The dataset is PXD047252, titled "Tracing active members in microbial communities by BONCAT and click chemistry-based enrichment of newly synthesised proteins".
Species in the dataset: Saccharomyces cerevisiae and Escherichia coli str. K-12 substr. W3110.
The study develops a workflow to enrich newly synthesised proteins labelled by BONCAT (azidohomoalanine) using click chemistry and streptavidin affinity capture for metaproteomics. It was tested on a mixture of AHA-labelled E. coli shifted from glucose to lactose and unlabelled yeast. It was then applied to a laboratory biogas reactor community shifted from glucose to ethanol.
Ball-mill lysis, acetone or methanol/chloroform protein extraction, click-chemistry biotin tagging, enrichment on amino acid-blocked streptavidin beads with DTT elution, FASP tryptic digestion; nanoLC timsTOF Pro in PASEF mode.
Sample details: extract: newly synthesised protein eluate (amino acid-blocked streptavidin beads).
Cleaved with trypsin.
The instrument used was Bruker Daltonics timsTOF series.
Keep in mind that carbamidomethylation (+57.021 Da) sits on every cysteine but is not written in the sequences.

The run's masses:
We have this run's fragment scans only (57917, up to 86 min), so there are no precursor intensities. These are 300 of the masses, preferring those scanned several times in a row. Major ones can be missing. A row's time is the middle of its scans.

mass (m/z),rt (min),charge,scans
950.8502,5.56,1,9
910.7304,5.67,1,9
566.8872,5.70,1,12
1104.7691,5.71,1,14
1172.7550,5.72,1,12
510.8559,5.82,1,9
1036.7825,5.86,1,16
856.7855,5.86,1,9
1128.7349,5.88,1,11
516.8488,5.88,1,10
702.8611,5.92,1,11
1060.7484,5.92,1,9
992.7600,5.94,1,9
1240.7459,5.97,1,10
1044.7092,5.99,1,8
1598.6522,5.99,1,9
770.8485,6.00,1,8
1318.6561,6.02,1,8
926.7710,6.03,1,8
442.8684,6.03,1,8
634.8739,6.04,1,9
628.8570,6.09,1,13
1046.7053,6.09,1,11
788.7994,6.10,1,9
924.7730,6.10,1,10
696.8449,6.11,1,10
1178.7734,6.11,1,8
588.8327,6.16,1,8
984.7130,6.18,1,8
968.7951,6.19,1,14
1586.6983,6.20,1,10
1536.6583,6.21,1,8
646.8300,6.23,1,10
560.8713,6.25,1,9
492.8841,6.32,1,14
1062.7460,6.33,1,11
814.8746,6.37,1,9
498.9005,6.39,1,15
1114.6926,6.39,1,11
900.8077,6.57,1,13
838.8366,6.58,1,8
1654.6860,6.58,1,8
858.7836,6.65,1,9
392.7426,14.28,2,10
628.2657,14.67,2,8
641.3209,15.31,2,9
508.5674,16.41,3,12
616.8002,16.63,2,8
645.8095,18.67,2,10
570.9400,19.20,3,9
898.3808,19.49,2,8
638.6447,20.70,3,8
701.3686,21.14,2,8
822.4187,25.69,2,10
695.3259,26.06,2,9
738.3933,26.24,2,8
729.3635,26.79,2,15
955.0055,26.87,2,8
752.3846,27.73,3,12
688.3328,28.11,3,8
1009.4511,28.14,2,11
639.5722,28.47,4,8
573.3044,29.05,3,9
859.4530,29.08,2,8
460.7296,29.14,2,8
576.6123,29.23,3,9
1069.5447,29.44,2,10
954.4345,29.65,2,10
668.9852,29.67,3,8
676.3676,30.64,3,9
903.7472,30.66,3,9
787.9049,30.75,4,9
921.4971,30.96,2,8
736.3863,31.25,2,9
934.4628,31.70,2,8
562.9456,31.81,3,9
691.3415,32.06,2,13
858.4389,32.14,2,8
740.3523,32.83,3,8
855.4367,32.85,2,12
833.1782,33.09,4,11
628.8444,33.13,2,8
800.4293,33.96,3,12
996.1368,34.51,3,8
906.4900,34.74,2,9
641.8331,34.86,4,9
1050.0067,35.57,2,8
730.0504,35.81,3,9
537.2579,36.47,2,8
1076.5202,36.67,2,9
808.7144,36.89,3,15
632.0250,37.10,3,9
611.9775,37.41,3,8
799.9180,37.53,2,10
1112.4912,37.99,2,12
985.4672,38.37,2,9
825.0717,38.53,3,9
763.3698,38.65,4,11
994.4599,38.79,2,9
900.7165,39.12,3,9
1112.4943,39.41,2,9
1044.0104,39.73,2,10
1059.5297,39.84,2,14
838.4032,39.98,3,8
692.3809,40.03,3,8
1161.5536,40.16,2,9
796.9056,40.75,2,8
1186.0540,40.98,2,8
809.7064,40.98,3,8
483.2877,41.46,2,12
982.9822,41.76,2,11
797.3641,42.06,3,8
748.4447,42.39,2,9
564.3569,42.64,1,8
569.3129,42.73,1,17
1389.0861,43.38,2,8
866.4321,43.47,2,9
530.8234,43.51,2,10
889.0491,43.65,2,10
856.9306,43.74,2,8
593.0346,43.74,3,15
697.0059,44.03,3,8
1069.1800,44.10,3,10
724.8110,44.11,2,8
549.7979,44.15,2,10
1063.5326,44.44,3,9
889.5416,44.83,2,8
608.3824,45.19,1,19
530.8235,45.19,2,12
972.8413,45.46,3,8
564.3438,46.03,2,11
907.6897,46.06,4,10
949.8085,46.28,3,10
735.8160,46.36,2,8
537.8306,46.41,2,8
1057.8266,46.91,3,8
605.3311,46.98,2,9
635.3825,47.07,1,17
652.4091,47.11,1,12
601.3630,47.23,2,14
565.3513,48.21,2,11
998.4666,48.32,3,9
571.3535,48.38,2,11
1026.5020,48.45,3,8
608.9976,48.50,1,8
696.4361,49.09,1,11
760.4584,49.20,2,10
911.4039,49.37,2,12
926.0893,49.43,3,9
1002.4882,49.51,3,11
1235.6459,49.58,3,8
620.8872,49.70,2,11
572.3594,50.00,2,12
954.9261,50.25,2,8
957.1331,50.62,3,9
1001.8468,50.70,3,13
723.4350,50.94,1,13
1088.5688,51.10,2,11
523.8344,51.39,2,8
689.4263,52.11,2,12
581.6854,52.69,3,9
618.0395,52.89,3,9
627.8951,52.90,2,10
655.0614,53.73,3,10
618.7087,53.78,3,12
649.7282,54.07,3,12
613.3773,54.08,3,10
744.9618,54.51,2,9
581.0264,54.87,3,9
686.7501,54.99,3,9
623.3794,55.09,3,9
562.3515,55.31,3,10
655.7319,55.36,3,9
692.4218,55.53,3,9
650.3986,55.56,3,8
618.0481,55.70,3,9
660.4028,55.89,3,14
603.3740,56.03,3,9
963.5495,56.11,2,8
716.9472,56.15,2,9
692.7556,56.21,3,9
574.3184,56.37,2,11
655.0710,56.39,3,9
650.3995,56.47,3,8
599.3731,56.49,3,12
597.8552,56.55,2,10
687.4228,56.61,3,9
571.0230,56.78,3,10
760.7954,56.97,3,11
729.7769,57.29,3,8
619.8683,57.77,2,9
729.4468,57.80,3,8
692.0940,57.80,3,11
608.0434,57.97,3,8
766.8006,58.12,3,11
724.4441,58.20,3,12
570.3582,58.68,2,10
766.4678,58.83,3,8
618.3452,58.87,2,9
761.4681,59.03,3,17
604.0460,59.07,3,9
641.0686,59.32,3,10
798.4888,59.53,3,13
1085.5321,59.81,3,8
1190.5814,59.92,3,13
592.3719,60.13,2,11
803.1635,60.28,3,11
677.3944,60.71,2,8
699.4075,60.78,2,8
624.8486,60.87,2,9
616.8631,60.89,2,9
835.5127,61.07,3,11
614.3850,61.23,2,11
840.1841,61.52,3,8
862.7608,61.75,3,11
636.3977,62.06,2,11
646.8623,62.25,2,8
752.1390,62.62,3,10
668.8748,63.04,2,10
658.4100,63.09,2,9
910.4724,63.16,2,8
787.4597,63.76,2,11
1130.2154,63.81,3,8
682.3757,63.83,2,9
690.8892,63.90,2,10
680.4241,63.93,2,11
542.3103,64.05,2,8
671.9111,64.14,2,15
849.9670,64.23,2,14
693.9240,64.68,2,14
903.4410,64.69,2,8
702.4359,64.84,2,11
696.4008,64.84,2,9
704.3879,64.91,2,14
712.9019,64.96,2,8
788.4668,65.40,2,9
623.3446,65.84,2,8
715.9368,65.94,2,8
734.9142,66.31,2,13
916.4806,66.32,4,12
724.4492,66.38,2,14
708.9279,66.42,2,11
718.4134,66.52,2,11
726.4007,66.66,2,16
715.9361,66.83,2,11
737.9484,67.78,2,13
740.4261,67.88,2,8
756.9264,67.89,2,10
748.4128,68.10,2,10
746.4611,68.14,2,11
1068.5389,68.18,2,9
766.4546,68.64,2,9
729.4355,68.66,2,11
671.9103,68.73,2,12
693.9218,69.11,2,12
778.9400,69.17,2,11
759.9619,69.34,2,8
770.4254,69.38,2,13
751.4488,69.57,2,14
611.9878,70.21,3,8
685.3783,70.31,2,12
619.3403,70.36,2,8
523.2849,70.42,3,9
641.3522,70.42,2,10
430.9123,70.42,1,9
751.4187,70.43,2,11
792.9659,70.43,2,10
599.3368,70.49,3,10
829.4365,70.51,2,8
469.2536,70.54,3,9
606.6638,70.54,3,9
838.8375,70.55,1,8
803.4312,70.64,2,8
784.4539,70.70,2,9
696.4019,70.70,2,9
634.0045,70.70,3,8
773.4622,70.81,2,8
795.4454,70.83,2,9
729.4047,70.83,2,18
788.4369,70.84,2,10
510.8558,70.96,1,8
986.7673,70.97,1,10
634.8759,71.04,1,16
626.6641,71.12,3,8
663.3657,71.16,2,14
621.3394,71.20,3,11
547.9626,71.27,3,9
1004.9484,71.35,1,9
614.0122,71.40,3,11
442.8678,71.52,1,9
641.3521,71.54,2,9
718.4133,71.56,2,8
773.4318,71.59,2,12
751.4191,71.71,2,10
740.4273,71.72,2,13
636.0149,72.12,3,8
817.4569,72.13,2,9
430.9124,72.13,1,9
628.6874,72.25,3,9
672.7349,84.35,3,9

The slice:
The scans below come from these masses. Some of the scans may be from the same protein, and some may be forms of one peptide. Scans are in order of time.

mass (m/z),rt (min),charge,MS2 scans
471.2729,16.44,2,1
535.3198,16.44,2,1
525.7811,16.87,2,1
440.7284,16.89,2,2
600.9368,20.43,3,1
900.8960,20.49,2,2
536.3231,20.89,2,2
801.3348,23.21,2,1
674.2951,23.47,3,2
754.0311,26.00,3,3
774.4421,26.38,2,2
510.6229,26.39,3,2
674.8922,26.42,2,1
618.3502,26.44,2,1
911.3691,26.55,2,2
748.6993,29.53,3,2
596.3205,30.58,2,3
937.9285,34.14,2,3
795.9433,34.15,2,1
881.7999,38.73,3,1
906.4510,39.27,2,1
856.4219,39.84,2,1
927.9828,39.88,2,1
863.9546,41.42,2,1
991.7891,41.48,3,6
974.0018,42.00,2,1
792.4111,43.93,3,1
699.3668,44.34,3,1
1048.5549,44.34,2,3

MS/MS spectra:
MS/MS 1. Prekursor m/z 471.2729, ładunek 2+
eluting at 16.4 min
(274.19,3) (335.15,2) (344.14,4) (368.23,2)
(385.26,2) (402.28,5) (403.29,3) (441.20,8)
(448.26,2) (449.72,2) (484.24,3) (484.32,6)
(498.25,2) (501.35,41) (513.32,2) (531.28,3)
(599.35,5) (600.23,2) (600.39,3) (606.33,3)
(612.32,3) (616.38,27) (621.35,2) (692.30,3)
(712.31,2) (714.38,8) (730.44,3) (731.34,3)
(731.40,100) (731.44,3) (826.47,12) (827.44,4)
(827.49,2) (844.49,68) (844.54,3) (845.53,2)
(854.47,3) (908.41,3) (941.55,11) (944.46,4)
Ion assignments: 274.19: y2; 344.14: internal LDD; 385.26: y3-17; 402.28: y3; 441.20: b4; 484.32: y4-17; 501.35: y4; 599.35: y5-17; 616.38: y5; 714.38: y6-17; 731.40: y6; 844.49: y7
Peptide call: PLDDVKVR, probability 0.99
From: Dipeptide-binding protein (dppA, P23847)

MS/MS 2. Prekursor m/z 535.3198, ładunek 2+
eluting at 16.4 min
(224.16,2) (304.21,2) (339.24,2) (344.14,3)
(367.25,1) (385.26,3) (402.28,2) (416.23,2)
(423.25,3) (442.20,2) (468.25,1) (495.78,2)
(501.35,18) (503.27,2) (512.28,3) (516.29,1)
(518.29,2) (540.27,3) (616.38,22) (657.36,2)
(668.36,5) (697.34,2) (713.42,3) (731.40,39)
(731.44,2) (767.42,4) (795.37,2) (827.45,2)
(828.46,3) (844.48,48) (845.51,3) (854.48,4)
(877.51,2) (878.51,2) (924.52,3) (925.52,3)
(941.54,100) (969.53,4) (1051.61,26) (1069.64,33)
Against scan 1, this peptide measures about 128.09 Da heavier. Shared peaks include scan 1's y3, y4, y5, y6 and y7.
Ion assignments: 339.24: b3; 344.14: internal LDD; 402.28: y3; 501.35: y4; 616.38: y5; 668.36: b6; 731.40: y6; 827.45: y7-17; 844.48: y7; 877.51: b8-18; 878.51: b8-18 13C; 924.52: y8-17; 925.52: y8-17 13C; 941.54: y8; 1069.64: precursor
Peptide call: KPLDDVKVR, probability 0.99
From: Dipeptide-binding protein (dppA, P23847)

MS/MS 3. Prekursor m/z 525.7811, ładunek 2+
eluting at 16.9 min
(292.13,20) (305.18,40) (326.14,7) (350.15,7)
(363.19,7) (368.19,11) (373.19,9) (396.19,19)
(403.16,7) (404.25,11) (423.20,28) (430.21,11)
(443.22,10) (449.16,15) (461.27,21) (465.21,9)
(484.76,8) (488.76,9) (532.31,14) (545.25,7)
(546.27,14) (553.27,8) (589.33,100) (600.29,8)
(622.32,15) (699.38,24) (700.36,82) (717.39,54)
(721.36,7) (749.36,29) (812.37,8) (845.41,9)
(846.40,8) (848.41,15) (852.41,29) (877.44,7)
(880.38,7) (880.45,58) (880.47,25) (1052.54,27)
Ion assignments: 305.18: y3; 404.25: y4; 461.27: y5; 532.31: y6; 589.33: y7; 699.38: y8-18; 700.36: y8-17; 717.39: y8; 880.45: y9
Peptide call: AVYQGAGVSAK, probability 0.99
From: Dipeptide-binding protein (dppA, P23847)

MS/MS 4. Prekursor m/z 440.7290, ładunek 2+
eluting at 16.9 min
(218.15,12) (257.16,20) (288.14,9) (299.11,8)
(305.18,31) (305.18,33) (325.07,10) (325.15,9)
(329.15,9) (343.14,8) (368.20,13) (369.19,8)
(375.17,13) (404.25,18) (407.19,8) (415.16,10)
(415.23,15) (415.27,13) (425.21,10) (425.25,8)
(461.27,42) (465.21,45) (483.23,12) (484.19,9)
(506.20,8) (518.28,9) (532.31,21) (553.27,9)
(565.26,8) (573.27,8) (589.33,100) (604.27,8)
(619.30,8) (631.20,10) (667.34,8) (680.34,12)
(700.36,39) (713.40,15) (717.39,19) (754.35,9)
Compared with scan 3, the neutral mass is about 170.10 Da lighter. The peaks in common include that scan's y3, y4, y5, y6, y7 and y8.
Ion assignments: 218.15: y2; 305.18: y3; 404.25: y4; 461.27: y5; 532.31: y6; 589.33: y7; 700.36: y8-17; 717.39: y8
Peptide call: YQGAGVSAK, probability 0.99
From: Dipeptide-binding protein (dppA, P23847)

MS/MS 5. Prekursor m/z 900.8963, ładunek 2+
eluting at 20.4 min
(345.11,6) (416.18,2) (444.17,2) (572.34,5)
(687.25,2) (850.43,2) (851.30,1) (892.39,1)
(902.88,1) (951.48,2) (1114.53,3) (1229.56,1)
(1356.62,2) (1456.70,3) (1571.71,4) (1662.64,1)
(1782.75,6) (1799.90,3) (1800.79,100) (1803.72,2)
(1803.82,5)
Ion assignments: 345.11: b3; 416.18: a4; 444.17: b4; 572.34: y5; 687.25: b6; 850.43: y7; 892.39: precursor-17^2+; 951.48: y8; 1114.53: y9; 1229.56: y10; 1456.70: y12; 1571.71: y13; 1800.79: precursor
Peptide call: NDDVQDYTYDPEKAK, probability 0.99
From: Dipeptide-binding protein (dppA, P23847)

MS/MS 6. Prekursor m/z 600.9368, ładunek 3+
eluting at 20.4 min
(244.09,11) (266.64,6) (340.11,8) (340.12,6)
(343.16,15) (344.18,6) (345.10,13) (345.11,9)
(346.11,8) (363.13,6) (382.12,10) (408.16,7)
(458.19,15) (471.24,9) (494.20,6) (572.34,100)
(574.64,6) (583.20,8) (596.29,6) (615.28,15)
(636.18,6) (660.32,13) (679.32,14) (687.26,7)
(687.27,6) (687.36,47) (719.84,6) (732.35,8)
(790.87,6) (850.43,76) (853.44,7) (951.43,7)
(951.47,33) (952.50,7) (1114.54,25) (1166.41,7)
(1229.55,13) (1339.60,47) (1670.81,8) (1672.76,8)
The same neutral mass as scan 5, at another charge and at about the same time. Recurring here: that scan's b3, b6, y5, y7, y8, y9 and y10.
Ion assignments: 244.09: internal QD; 343.16: internal DVQ; 344.18: y6^2+; 345.10: b3; 458.19: internal DDVQ; 572.34: y5; 615.28: y10^2+; 679.32: y11^2+; 687.26: b6; 687.36: y6; 719.84: y12-18^2+; 850.43: y7; 951.47: y8; 1114.54: y9; 1229.55: y10; 1339.60: y11-18
Peptide call: NDDVQDYTYDPEKAK, probability 0.99
From: Dipeptide-binding protein (dppA, P23847)

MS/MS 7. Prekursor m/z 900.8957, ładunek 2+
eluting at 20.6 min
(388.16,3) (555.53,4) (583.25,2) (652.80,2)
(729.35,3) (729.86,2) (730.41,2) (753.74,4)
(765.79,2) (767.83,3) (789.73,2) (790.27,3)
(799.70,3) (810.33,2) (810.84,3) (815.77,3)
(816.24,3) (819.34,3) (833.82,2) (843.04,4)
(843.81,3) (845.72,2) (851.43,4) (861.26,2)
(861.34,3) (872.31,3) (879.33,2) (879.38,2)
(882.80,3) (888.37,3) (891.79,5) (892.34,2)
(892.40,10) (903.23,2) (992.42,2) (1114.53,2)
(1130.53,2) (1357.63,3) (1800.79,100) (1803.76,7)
Ion assignments: 819.34: b14-17^2+; 892.40: precursor-17^2+; 1114.53: y9; 1357.63: y11; 1800.79: precursor
Peptide call: NDDVQDYTYDPEKAK, probability 0.55
From: Dipeptide-binding protein (dppA, P23847), if the peptide is right

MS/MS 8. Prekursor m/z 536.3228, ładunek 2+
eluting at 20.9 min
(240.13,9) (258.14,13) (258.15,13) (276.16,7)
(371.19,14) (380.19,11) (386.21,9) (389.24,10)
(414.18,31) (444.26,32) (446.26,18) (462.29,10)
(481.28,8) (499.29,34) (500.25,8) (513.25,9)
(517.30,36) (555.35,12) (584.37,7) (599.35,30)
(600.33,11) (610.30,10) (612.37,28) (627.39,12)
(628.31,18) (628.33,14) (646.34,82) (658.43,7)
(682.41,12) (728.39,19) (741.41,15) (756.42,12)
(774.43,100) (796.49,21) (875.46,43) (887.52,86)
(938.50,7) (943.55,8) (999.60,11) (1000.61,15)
Ion assignments: 258.14: y2-18; 276.16: y2; 371.19: internal EAGL; 386.21: internal KEAG; 389.24: y3; 444.26: y8^2+; 446.26: y4; 499.29: y5-18; 517.30: y5; 555.35: b5; 628.33: y6-18; 646.34: y6; 756.42: y7-18; 774.43: y7; 796.49: b8; 887.52: y8; 1000.61: y9
Peptide call: ALLKEAGLEK, probability 0.99
From: Dipeptide-binding protein (dppA, P23847)
Probably co-isolated: VVFEHITTK, 2+, precursor 537.30. Ions: 462.29: y4; 599.35: y5; 728.39: y6; 875.46: y7

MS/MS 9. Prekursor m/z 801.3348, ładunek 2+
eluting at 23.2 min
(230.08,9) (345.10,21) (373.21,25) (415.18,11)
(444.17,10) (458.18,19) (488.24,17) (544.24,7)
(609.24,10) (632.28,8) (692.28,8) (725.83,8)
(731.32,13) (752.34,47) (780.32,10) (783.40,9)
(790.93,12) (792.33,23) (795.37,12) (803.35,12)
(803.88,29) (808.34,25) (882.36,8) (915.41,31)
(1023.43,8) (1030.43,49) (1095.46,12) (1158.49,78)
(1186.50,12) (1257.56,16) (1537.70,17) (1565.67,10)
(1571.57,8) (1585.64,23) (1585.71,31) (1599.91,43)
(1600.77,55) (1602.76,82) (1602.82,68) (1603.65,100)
Compared with scan 5, the neutral mass is about 199.12 Da lighter. The peaks in common include scan 5's b3 and b4. Moved by the same mass: that scan's y5 to 373.21 (y3 here), y8 to 752.34 (y6 here), y9 to 915.41 (y7 here), y10 to 1030.43 (y8 here), y12 to 1257.56 (y10 here).
Ion assignments: 230.08: b2; 345.10: b3; 373.21: y3; 444.17: b4; 458.18: internal DDVQ; 488.24: y4; 752.34: y6; 792.33: precursor-18^2+; 915.41: y7; 1030.43: y8; 1158.49: y9; 1257.56: y10
Peptide call: NDDVQDYTYDPEK, probability 0.99
From: Dipeptide-binding protein (dppA, P23847)

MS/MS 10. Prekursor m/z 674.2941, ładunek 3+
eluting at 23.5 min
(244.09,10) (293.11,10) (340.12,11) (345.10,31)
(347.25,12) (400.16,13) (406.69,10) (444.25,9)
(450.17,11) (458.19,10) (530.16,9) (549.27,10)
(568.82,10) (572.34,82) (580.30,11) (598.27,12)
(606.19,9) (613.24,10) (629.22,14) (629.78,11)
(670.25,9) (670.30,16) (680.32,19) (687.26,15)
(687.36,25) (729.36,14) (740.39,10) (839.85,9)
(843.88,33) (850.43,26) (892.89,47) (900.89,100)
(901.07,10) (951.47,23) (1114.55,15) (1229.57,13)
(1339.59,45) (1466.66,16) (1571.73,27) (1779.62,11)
Relative to scan 6, this peptide measures about 220.07 Da heavier. The peaks in common include scan 6's y5, y6, y7, y8, y9 and y10.
Ion assignments: 244.09: internal QD; 345.10: internal NDD; 450.17: b4; 458.19: internal DDVQ; 549.27: y9-17^2+; 572.34: y5; 670.30: y11-18^2+; 687.36: y6; 843.88: y14^2+; 850.43: y7; 900.89: y15^2+; 951.47: y8; 1114.55: y9; 1229.57: y10; 1339.59: y11-18; 1571.73: y13
Peptide call: GYNDDVQDYTYDPEKAK, probability 0.99
From: Dipeptide-binding protein (dppA, P23847)

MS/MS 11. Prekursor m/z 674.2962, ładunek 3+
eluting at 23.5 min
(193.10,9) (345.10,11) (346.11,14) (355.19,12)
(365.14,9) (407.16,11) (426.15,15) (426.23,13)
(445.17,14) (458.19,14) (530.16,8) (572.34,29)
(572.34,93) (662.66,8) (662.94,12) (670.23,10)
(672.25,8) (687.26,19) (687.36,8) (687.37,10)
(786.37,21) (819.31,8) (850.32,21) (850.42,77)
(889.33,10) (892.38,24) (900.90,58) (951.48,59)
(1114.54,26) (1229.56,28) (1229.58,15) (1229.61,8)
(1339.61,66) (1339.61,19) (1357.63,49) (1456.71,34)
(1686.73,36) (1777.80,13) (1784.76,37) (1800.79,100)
The same precursor as scan 10 and at about the same time. Recurring here: scan 10's y5, y6, y7, y8, y9, y10 and y15^2+.
Ion assignments: 193.10: a2; 345.10: internal NDD; 407.16: internal QDY; 426.23: internal PEKA; 458.19: internal DDVQ; 572.34: y5; 687.37: y6; 786.37: y13^2+; 850.42: y7; 889.33: b8-18; 892.38: y15-17^2+; 900.90: y15^2+; 951.48: y8; 1114.54: y9; 1229.58: y10; 1339.61: y11-18; 1357.63: y11; 1456.71: y12; 1686.73: y14; 1800.79: y15
Peptide call: GYNDDVQDYTYDPEKAK, probability 0.99
From: Dipeptide-binding protein (dppA, P23847)

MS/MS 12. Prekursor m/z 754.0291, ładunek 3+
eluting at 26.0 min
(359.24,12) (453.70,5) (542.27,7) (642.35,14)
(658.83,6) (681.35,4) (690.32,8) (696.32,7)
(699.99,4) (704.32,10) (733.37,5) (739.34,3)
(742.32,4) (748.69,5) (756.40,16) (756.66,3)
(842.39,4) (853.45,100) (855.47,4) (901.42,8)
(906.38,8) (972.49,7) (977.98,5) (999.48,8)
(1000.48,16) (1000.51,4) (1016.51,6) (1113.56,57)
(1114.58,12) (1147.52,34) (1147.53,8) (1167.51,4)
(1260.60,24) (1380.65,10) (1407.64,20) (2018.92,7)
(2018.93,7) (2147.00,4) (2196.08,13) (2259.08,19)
Ion assignments: 359.24: y3; 642.35: y6; 704.32: b11^2+; 756.40: y7; 853.45: y8; 901.42: b7; 972.49: a8; 999.48: y9-17; 1000.48: b8; 1016.51: y9; 1113.56: y10; 1147.52: b9; 1260.60: y11; 1407.64: b11; 2018.93: y17; 2147.00: y18
Peptide call: LQKNECQVM[+15.9949]PYPNPADIAR, probability 0.99
From: Dipeptide-binding protein (dppA, P23847)

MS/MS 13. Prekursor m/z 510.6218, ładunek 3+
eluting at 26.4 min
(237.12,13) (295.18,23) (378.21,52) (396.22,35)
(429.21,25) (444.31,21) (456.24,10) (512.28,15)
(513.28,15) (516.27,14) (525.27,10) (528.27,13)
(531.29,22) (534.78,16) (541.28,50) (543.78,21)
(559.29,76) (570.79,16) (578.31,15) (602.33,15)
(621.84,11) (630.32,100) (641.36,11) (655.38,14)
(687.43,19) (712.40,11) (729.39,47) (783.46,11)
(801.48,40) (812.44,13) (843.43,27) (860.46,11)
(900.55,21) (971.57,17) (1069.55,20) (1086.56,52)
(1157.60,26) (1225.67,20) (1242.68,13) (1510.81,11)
Ion assignments: 295.18: b3-18; 378.21: b4-18; 396.22: b4; 429.21: internal NKDA; 444.31: y4; 531.29: a5; 534.78: b10-18^2+; 541.28: b5-18; 543.78: b10^2+; 559.29: b5; 570.79: b11-17^2+; 602.33: a6; 630.32: b6; 687.43: y6; 729.39: b7; 783.46: y7-18; 801.48: y7; 843.43: b8; 900.55: y8; 971.57: y9; 1069.55: b10-17; 1086.56: b10; 1157.60: b11
Peptide call: QALT[-18.0106]YAVNKDAIIK, probability 0.85
From: Dipeptide-binding protein (dppA, P23847)

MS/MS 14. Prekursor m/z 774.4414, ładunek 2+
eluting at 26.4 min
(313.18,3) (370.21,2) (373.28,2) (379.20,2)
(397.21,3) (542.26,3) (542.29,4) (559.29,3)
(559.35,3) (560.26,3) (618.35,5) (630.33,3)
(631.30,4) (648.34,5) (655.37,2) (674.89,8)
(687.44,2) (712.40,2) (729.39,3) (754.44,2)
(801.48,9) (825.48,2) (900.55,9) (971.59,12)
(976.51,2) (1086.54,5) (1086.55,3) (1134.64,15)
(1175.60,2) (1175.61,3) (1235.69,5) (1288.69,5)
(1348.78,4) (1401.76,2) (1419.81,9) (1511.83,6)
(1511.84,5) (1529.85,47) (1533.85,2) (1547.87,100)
Against scan 13, this peptide measures about 18.02 Da heavier. Shared peaks include that scan's y6, y7, y8 and y9. Moved by the same mass: that scan's b6 to 648.34, b11 to 1175.60.
Ion assignments: 313.18: b3; 373.28: y3; 397.21: b4-17; 559.29: b5-18; 559.35: y5; 560.26: b5-17; 618.35: y11^2+; 630.33: b6-18; 631.30: b6-17; 648.34: b6; 674.89: y12^2+; 687.44: y6; 729.39: b7-18; 801.48: y7; 900.55: y8; 971.59: y9; 1086.55: b10-18; 1134.64: y10; 1175.60: b11; 1235.69: y11; 1288.69: b12; 1348.78: y12; 1401.76: b13; 1419.81: y13; 1547.87: precursor
Peptide call: QALTYAVNKDAIIK, probability 0.99
From: Dipeptide-binding protein (dppA, P23847)

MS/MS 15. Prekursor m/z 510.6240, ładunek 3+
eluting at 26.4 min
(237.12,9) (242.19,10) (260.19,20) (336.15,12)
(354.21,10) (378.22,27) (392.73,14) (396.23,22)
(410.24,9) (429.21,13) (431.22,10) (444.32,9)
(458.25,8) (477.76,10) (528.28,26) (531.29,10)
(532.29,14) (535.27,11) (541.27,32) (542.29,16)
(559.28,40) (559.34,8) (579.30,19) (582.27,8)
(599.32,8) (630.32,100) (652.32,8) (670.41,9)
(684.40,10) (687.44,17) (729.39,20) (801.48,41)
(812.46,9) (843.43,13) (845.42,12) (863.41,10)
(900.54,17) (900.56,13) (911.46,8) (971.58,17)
Same precursor as scan 13 and at about the same time. The peaks in common include scan 13's b5, b6, b7, b8, y6, y7, y8 and y9.
Ion assignments: 242.19: y2-18; 260.19: y2; 378.22: b4-18; 392.73: y7-17^2+; 396.23: b4; 429.21: internal NKDA; 531.29: a5; 541.27: b5-18; 559.28: b5; 559.34: y5; 579.30: b11^2+; 630.32: b6; 670.41: y6-17; 687.44: y6; 729.39: b7; 801.48: y7; 843.43: b8; 900.56: y8; 971.58: y9
Peptide call: QALT[-18.0106]YAVNKDAIIK, probability 0.85
From: Dipeptide-binding protein (dppA, P23847)

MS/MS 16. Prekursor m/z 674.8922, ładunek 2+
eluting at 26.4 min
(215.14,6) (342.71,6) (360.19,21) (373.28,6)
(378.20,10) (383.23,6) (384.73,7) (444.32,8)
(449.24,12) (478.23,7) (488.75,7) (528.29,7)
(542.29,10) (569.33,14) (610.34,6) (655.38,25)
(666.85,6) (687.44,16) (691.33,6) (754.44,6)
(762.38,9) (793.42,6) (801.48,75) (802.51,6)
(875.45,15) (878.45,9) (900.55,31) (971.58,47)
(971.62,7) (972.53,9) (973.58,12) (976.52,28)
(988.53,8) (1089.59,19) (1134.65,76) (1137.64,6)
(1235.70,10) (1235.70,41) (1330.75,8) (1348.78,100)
Against scan 14, the neutral mass is about 199.10 Da lighter. Recurring here: scan 14's y3, y6, y7, y8, y9, y10 and y11. Shifted by that mass: that scan's b6 to 449.24 (b4 here), b11 to 976.52 (b9 here), b12 to 1089.59 (b10 here).
Ion assignments: 215.14: b2; 360.19: b3-18; 373.28: y3; 378.20: b3; 444.32: y4; 449.24: b4; 488.75: b9^2+; 687.44: y6; 801.48: y7; 900.55: y8; 971.58: y9; 976.52: b9; 1089.59: b10; 1134.65: y10; 1235.70: y11; 1348.78: precursor
Peptide call: LTYAVNKDAIIK, probability 0.99
From: Dipeptide-binding protein (dppA, P23847)

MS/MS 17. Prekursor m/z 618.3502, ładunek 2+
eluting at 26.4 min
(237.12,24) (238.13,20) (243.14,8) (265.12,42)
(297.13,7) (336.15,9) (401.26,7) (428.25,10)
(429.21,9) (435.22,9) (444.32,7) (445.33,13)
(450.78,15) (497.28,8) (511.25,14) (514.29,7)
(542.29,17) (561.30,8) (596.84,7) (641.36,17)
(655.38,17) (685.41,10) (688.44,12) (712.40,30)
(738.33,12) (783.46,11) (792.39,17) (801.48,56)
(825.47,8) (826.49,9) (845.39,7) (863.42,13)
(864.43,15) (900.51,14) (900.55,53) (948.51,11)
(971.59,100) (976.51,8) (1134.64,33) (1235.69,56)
Relative to scan 16, this peptide measures about 113.08 Da lighter. Recurring here: scan 16's y4, y7, y8, y9 and y10. Moved by the same mass: that scan's b3 to 265.12 (b2 here), b4 to 336.15 (b3 here), b9 to 863.42 (b8 here), b10 to 976.51 (b9 here).
Ion assignments: 237.12: a2; 265.12: b2; 336.15: b3; 428.25: internal KDAI; 429.21: internal NKDA; 435.22: b4; 444.32: y4; 450.78: y8^2+; 783.46: y7-18; 792.39: b7; 801.48: y7; 863.42: b8; 900.55: y8; 948.51: a9; 971.59: y9; 976.51: b9; 1134.64: y10
Peptide call: TYAVNKDAIIK, probability 0.99
From: Dipeptide-binding protein (dppA, P23847)

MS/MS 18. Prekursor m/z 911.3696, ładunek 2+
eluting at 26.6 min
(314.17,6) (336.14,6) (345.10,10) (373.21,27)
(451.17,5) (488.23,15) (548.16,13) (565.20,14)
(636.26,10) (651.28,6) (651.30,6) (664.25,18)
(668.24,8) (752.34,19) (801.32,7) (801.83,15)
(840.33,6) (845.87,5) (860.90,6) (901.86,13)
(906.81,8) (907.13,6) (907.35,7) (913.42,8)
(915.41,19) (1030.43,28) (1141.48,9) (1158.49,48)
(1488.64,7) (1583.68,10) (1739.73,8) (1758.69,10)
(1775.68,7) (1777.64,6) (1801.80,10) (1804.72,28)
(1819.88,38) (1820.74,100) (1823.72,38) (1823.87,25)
Relative to scan 10, this peptide measures about 199.14 Da lighter. Moved by the same mass: that scan's y5 to 373.21 (y3 here), y6 to 488.23 (y4 here), y7 to 651.30 (y5 here), y8 to 752.34 (y6 here), y9 to 915.41 (y7 here).
Ion assignments: 345.10: internal NDD; 373.21: y3; 488.23: y4; 548.16: b5-17; 565.20: b5; 636.26: a6; 651.30: y5; 664.25: b6; 752.34: y6; 801.32: y13^2+; 907.35: b8; 915.41: y7; 1030.43: y8; 1141.48: y9-17; 1158.49: y9; 1583.68: y13-18
Peptide call: GYNDDVQDYTYDPEK, probability 0.99
From: Dipeptide-binding protein (dppA, P23847)

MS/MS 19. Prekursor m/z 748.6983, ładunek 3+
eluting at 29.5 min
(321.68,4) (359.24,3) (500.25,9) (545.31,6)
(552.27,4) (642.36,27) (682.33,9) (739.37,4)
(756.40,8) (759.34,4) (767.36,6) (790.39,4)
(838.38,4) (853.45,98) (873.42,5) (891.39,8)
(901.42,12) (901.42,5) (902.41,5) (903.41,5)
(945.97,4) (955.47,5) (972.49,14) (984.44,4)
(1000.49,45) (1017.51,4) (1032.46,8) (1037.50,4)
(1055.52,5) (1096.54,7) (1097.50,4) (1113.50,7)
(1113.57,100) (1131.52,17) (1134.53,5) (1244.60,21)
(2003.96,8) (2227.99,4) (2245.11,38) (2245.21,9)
Relative to scan 12, this peptide measures about 15.99 Da lighter. Shared peaks include scan 12's b7, b8, y3, y6, y7, y8 and y10. Moved by the same mass: scan 12's b9 to 1131.52, y11 to 1244.60.
Ion assignments: 321.68: y6^2+; 359.24: y3; 500.25: y9-17^2+; 545.31: y5; 642.36: y6; 739.37: y7-17; 756.40: y7; 853.45: y8; 873.42: a7; 901.42: b7; 972.49: a8; 1000.49: b8; 1096.54: y10-17; 1113.50: b9-18; 1113.57: y10; 1131.52: b9; 1244.60: y11
Peptide call: LQKNECQVMPYPNPADIAR, probability 0.90
From: Dipeptide-binding protein (dppA, P23847)

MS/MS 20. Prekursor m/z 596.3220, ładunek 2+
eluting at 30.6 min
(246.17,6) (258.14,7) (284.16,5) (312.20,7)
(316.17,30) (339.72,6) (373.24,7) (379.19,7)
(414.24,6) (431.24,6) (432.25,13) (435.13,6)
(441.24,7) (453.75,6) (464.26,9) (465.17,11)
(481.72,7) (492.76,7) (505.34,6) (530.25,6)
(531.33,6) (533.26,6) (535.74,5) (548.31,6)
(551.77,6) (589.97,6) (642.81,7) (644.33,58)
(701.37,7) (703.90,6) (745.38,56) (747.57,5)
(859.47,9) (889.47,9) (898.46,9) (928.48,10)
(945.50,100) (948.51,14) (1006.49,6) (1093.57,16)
Ion assignments: 258.14: internal ASV; 316.17: b3-18; 414.24: y4-18; 432.25: y4; 530.25: y5-17; 548.31: b5; 644.33: y6; 745.38: y7; 928.48: y9-17; 945.50: y9
Peptide call: VFSITPDASVR, probability 0.85
From: Dipeptide-binding protein (dppA, P23847)

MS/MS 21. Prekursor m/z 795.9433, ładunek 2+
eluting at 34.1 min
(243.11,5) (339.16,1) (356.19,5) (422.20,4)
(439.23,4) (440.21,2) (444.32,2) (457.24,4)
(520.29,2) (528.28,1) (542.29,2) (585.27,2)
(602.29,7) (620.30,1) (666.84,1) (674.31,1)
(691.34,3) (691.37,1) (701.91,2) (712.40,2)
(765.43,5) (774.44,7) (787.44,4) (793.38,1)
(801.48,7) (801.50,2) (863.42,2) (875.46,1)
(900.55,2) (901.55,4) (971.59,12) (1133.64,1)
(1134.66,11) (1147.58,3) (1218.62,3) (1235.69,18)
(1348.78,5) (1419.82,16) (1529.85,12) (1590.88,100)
Compared with scan 14, the neutral mass is about 43.00 Da heavier. Shared peaks include that scan's y7, y8, y9, y10, y11, y12 and y13. Shifted by that mass: that scan's b3 to 356.19, b6 to 691.34, b11 to 1218.62.
Ion assignments: 243.11: b2; 339.16: b3-17; 356.19: b3; 439.23: b4-18; 440.21: b4-17; 444.32: y4; 457.24: b4; 602.29: b5-18; 620.30: b5; 674.31: b6-17; 691.34: b6; 701.91: y13-17^2+; 787.44: precursor-17^2+; 801.48: y7; 900.55: y8; 971.59: y9; 1134.66: y10; 1147.58: b10; 1218.62: b11; 1235.69: y11; 1348.78: y12; 1419.82: y13; 1590.88: precursor
Peptide call: [+43.0058]-QALTYAVNKDAIIK, probability 0.85
From: Dipeptide-binding protein (dppA, P23847)

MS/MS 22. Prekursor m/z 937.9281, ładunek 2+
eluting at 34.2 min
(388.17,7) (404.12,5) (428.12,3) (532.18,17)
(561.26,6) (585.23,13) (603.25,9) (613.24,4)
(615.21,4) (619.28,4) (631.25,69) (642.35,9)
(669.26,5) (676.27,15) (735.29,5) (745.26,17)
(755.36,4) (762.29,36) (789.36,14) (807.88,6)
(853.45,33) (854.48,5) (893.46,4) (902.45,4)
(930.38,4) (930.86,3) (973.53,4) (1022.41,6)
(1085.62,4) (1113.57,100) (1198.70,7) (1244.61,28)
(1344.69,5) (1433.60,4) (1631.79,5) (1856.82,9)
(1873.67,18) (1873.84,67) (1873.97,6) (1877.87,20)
Against scan 19, the neutral mass is about 369.23 Da lighter. Recurring here: that scan's y6, y8, y10 and y11. Moved by the same mass: scan 19's b7 to 532.18 (b4 here), b8 to 631.25 (b5 here), b9 to 762.29 (b6 here).
Ion assignments: 388.17: internal CQV; 404.12: b3; 532.18: b4; 603.25: a5; 613.24: b5-18; 631.25: b5; 642.35: y6; 745.26: b6-17; 762.29: b6; 853.45: y8; 1022.41: b8; 1113.57: y10; 1244.61: y11
Peptide call: NECQVMPYPNPADIAR, probability 0.90
From: Dipeptide-binding protein (dppA, P23847)

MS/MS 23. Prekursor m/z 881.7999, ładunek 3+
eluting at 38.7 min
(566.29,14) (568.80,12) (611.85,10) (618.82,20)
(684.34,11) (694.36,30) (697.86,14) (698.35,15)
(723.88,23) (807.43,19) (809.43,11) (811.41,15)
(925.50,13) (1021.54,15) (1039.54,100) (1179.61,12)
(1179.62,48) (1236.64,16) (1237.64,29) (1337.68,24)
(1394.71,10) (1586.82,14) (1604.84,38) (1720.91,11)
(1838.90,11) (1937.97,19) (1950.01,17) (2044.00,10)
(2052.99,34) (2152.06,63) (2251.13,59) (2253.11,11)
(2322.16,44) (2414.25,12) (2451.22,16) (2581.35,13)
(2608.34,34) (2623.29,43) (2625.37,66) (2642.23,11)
Ion assignments: 566.29: y4; 568.80: b11^2+; 618.82: y10^2+; 694.36: y5; 697.86: y12^2+; 698.35: y12^2+ 13C; 723.88: b15-18^2+; 807.43: y6; 925.50: b9; 1021.54: b10-18; 1039.54: b10; 1179.62: y9; 1236.64: y10; 1337.68: y11; 1394.71: y12; 1586.82: y14-18; 1604.84: y14; 1950.01: b19; 2414.25: y21
Peptide call: AGTPEKLDLNPIGTGPFQLQQYQK, probability 0.90
From: Dipeptide-binding protein (dppA, P23847)

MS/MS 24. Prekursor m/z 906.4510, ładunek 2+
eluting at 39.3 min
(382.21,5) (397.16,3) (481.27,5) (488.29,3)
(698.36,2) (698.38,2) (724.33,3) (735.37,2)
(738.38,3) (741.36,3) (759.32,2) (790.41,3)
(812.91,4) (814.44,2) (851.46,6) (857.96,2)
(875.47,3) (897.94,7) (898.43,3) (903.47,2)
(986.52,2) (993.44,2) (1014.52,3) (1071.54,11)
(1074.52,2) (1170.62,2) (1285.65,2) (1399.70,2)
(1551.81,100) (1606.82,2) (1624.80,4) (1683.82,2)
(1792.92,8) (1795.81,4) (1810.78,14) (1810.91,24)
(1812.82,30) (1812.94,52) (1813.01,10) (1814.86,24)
Ion assignments: 397.16: b4-18; 481.27: internal PGLNV; 724.33: b7-17; 738.38: y6; 741.36: b7; 851.46: y7; 897.94: precursor-17^2+; 1014.52: y8; 1071.54: y9; 1074.52: b10; 1170.62: y10; 1551.81: y14
Peptide call: EMPGLNVGYLSYNVQK, probability 0.90
From: Dipeptide-binding protein (dppA, P23847)

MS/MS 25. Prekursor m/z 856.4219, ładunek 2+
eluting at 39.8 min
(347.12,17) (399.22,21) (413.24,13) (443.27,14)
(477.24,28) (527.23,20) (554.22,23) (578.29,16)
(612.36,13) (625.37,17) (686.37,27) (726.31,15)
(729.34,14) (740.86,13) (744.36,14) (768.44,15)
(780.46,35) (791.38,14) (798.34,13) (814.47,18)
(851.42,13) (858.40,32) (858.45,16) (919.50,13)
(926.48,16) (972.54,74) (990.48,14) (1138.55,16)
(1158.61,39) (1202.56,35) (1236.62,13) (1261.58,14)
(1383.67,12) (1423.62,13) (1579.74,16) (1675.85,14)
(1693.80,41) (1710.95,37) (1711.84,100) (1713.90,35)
Ion assignments: 399.22: y7-17^2+; 554.22: b5; 686.37: y6; 814.47: y7; 972.54: y9; 1158.61: y10; 1711.84: precursor
Peptide call: AFDGYWGTKPQIDTL, probability 0.85
From: Dipeptide-binding protein (dppA, P23847)

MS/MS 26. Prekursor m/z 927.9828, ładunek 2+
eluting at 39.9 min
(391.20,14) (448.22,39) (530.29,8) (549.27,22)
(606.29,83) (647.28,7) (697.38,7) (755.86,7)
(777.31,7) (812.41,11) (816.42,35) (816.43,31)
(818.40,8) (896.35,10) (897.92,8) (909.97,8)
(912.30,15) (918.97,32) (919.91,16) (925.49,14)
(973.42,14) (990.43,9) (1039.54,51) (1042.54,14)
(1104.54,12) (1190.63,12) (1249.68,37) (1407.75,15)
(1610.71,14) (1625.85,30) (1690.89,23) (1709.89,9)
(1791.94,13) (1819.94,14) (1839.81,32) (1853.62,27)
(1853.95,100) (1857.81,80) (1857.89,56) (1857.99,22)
Relative to scan 23, the neutral mass is about 788.43 Da lighter. The peaks in common include scan 23's b9 and b10. Moved by the same mass: scan 23's y9 to 391.20 (y3 here), y10 to 448.22 (y4 here), y11 to 549.27 (y5 here), y12 to 606.29 (y6 here), y14 to 816.42 (y8 here).
Ion assignments: 391.20: y3; 448.22: y4; 549.27: y5; 606.29: y6; 697.38: b7; 812.41: b8; 816.42: y8; 918.97: precursor-18^2+; 925.49: b9; 1039.54: b10; 1249.68: b12; 1407.75: b14; 1625.85: y15; 1690.89: b17-18
Peptide call: AGTPEKLDLNPIGTGPFQ, probability 0.99
From: Dipeptide-binding protein (dppA, P23847)

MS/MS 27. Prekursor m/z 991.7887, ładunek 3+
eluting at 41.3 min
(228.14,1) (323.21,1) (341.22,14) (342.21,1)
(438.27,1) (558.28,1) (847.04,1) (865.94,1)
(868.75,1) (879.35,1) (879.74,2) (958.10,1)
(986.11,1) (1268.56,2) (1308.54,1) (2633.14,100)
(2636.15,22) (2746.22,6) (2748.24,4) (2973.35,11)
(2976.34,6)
Ion assignments: 341.22: b3; 438.27: b4; 986.11: precursor-17^3+; 1268.56: y21^2+; 2633.14: y22; 2746.22: y23; 2973.35: precursor
Peptide call: NLIPPTMWGYNDDVQDYTYDPEKAK, probability 0.60
From: Dipeptide-binding protein (dppA, P23847), if the peptide is right

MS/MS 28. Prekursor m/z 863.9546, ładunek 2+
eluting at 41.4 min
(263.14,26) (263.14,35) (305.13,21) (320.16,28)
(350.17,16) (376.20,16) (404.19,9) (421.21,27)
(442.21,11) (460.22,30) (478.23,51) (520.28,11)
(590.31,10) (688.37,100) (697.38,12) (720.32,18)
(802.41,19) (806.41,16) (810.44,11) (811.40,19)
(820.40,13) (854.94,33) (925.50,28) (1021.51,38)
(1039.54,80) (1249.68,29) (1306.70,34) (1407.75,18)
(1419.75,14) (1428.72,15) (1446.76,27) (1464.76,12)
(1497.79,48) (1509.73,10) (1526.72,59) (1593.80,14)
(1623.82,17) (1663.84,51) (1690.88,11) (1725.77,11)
Compared with scan 26, this peptide measures about 128.06 Da lighter. Recurring here: scan 26's b7, b9, b10, b12 and b14. Moved by the same mass: scan 26's y3 to 263.14 (y2 here), y4 to 320.16 (y3 here), y5 to 421.21 (y4 here), y6 to 478.23 (y5 here), y8 to 688.37 (y7 here).
Ion assignments: 263.14: y2; 320.16: y3; 421.21: y4; 460.22: y5-18; 478.23: y5; 520.28: b10^2+; 688.37: y7; 697.38: b7; 802.41: y8; 854.94: precursor-18^2+; 925.50: b9; 1039.54: b10; 1249.68: b12; 1306.70: b13; 1407.75: b14; 1446.76: b15-18; 1464.76: b15; 1497.79: y14
Peptide call: AGTPEKLDLNPIGTGPF, probability 0.99
From: Dipeptide-binding protein (dppA, P23847)

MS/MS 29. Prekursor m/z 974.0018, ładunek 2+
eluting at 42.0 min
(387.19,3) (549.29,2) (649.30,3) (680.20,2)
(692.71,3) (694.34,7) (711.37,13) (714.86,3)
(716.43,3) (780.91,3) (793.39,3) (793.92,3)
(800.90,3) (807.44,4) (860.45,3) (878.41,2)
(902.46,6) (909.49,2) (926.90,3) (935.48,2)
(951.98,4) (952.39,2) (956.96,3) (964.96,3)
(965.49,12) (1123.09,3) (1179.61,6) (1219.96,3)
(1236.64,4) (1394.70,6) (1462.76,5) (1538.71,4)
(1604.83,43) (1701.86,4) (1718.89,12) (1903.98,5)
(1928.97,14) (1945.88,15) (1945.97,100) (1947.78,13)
Against scan 23, the neutral mass is about 696.39 Da lighter. The peaks in common include scan 23's y5, y6, y9, y10, y12 and y14.
Ion assignments: 694.34: y5; 711.37: b7; 793.92: y14-18^2+; 807.44: y6; 935.48: y7; 965.49: precursor-17^2+; 1179.61: y9; 1236.64: y10; 1394.70: y12; 1604.83: y14; 1701.86: y15-17; 1718.89: y15
Peptide call: DLNPIGTGPFQLQQYQK, probability 0.99
From: Dipeptide-binding protein (dppA, P23847)

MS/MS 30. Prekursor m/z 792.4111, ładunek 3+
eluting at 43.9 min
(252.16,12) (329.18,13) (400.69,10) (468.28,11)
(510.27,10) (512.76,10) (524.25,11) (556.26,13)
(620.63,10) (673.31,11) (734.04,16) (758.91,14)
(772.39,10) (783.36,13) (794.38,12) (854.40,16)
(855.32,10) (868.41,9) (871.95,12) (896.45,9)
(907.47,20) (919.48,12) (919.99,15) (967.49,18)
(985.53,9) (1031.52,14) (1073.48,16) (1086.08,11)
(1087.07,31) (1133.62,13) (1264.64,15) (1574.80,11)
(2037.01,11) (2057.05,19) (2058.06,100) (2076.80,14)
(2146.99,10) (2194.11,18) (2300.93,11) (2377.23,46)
Ion assignments: 329.18: internal TVQ; 524.25: b9^2+; 673.31: b6; 758.91: b13^2+; 871.95: b15^2+; 907.47: b16^2+; 1086.08: b19^2+; 2058.06: b18
Peptide call: KVDDNTVQFVLTRPEAPFLAD, probability 0.90
From: Dipeptide-binding protein (dppA, P23847)

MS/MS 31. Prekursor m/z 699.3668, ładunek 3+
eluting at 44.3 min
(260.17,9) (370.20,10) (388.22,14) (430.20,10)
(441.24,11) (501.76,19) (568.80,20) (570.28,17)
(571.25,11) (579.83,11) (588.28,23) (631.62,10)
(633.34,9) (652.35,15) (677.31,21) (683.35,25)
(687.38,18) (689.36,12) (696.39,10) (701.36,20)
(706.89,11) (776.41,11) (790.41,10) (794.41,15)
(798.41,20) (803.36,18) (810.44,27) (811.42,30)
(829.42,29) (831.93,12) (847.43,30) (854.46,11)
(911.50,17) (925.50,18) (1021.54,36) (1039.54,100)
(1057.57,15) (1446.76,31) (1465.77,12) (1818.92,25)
Compared with scan 26, the neutral mass is about 241.13 Da heavier. Recurring here: scan 26's b9 and b10. Shifted by that mass: that scan's y4 to 689.36 (y6 here), y5 to 790.41 (y7 here), y6 to 847.43 (y8 here), y8 to 1057.57 (y10 here).
Ion assignments: 388.22: y3; 568.80: b11^2+; 689.36: y6; 696.39: internal PEKLDL; 790.41: y7; 794.41: b8-18; 829.42: y8-18; 847.43: y8; 925.50: b9; 1021.54: b10-18; 1039.54: b10; 1057.57: y10; 1446.76: b15-18; 1818.92: b18-18
Peptide call: AGTPEKLDLNPIGTGPFQLQ, probability 0.90
From: Dipeptide-binding protein (dppA, P23847)

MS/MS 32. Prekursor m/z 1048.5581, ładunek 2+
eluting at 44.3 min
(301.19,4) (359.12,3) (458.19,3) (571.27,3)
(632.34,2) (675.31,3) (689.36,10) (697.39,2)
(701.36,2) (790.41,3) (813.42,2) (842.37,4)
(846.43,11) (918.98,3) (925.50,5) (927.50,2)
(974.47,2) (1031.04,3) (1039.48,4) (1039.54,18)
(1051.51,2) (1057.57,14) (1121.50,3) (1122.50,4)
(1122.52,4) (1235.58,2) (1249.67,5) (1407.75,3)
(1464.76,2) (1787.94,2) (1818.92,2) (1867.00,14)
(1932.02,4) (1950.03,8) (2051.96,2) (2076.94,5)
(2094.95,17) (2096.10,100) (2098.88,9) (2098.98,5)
Same neutral mass as scan 31, in a different charge state and at about the same time. The peaks in common include that scan's b9, b10, y6, y7 and y10.
Ion assignments: 632.34: y5; 689.36: y6; 697.39: b7; 790.41: y7; 846.43: b17-17^2+; 918.98: b18^2+; 925.50: b9; 1039.54: b10; 1057.57: y10; 1249.67: b12; 1407.75: b14; 1464.76: b15; 1818.92: b18-18; 1867.00: y17; 1932.02: b19-18; 1950.03: b19; 2096.10: precursor
Peptide call: AGTPEKLDLNPIGTGPFQLQ, probability 0.99
From: Dipeptide-binding protein (dppA, P23847)

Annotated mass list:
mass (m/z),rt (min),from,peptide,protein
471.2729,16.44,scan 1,PLDDVKVR,dppA
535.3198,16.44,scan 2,KPLDDVKVR,dppA
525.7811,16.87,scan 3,AVYQGAGVSAK,dppA
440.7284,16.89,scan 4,YQGAGVSAK,dppA
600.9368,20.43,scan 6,NDDVQDYTYDPEKAK,dppA
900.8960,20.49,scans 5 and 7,NDDVQDYTYDPEKAK,dppA
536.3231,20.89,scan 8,ALLKEAGLEK,dppA
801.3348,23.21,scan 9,NDDVQDYTYDPEK,dppA
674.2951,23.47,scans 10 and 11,GYNDDVQDYTYDPEKAK,dppA
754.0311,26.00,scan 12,LQKNECQVM[+15.9949]PYPNPADIAR,dppA
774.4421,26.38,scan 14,QALTYAVNKDAIIK,dppA
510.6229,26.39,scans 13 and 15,QALT[-18.0106]YAVNKDAIIK,dppA
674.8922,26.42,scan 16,LTYAVNKDAIIK,dppA
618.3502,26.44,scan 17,TYAVNKDAIIK,dppA
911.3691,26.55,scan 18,GYNDDVQDYTYDPEK,dppA
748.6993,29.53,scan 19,LQKNECQVMPYPNPADIAR,dppA
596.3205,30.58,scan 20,VFSITPDASVR,dppA
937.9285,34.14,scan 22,NECQVMPYPNPADIAR,dppA
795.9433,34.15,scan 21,[+43.0058]-QALTYAVNKDAIIK,dppA
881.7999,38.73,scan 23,AGTPEKLDLNPIGTGPFQLQQYQK,dppA
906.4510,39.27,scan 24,EMPGLNVGYLSYNVQK,dppA
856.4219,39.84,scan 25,AFDGYWGTKPQIDTL,dppA
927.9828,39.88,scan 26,AGTPEKLDLNPIGTGPFQ,dppA
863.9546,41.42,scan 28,AGTPEKLDLNPIGTGPF,dppA
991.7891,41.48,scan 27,NLIPPTMWGYNDDVQDYTYDPEKAK (uncertain),"dppA, if the peptide is right"
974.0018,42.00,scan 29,DLNPIGTGPFQLQQYQK,dppA
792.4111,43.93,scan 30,KVDDNTVQFVLTRPEAPFLAD,dppA
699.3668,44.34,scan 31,AGTPEKLDLNPIGTGPFQLQ,dppA
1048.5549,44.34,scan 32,AGTPEKLDLNPIGTGPFQLQ,dppA

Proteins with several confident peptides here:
- Scans 1, 2, 3, 4, 5, 6, 8, 9, 10, 11, 12, 13, 14, 15, 16, 17, 18, 19, 20, 21, 22, 23, 24, 25, 26, 28, 29, 30, 31 and 32: 23 peptides of Dipeptide-binding protein (dppA, P23847). These scans cover residues 157-177, 197-220, 228-253, 257-275, 286-335 and 344-370 of its 535 residues. Scans 7 and 27 may belong here too.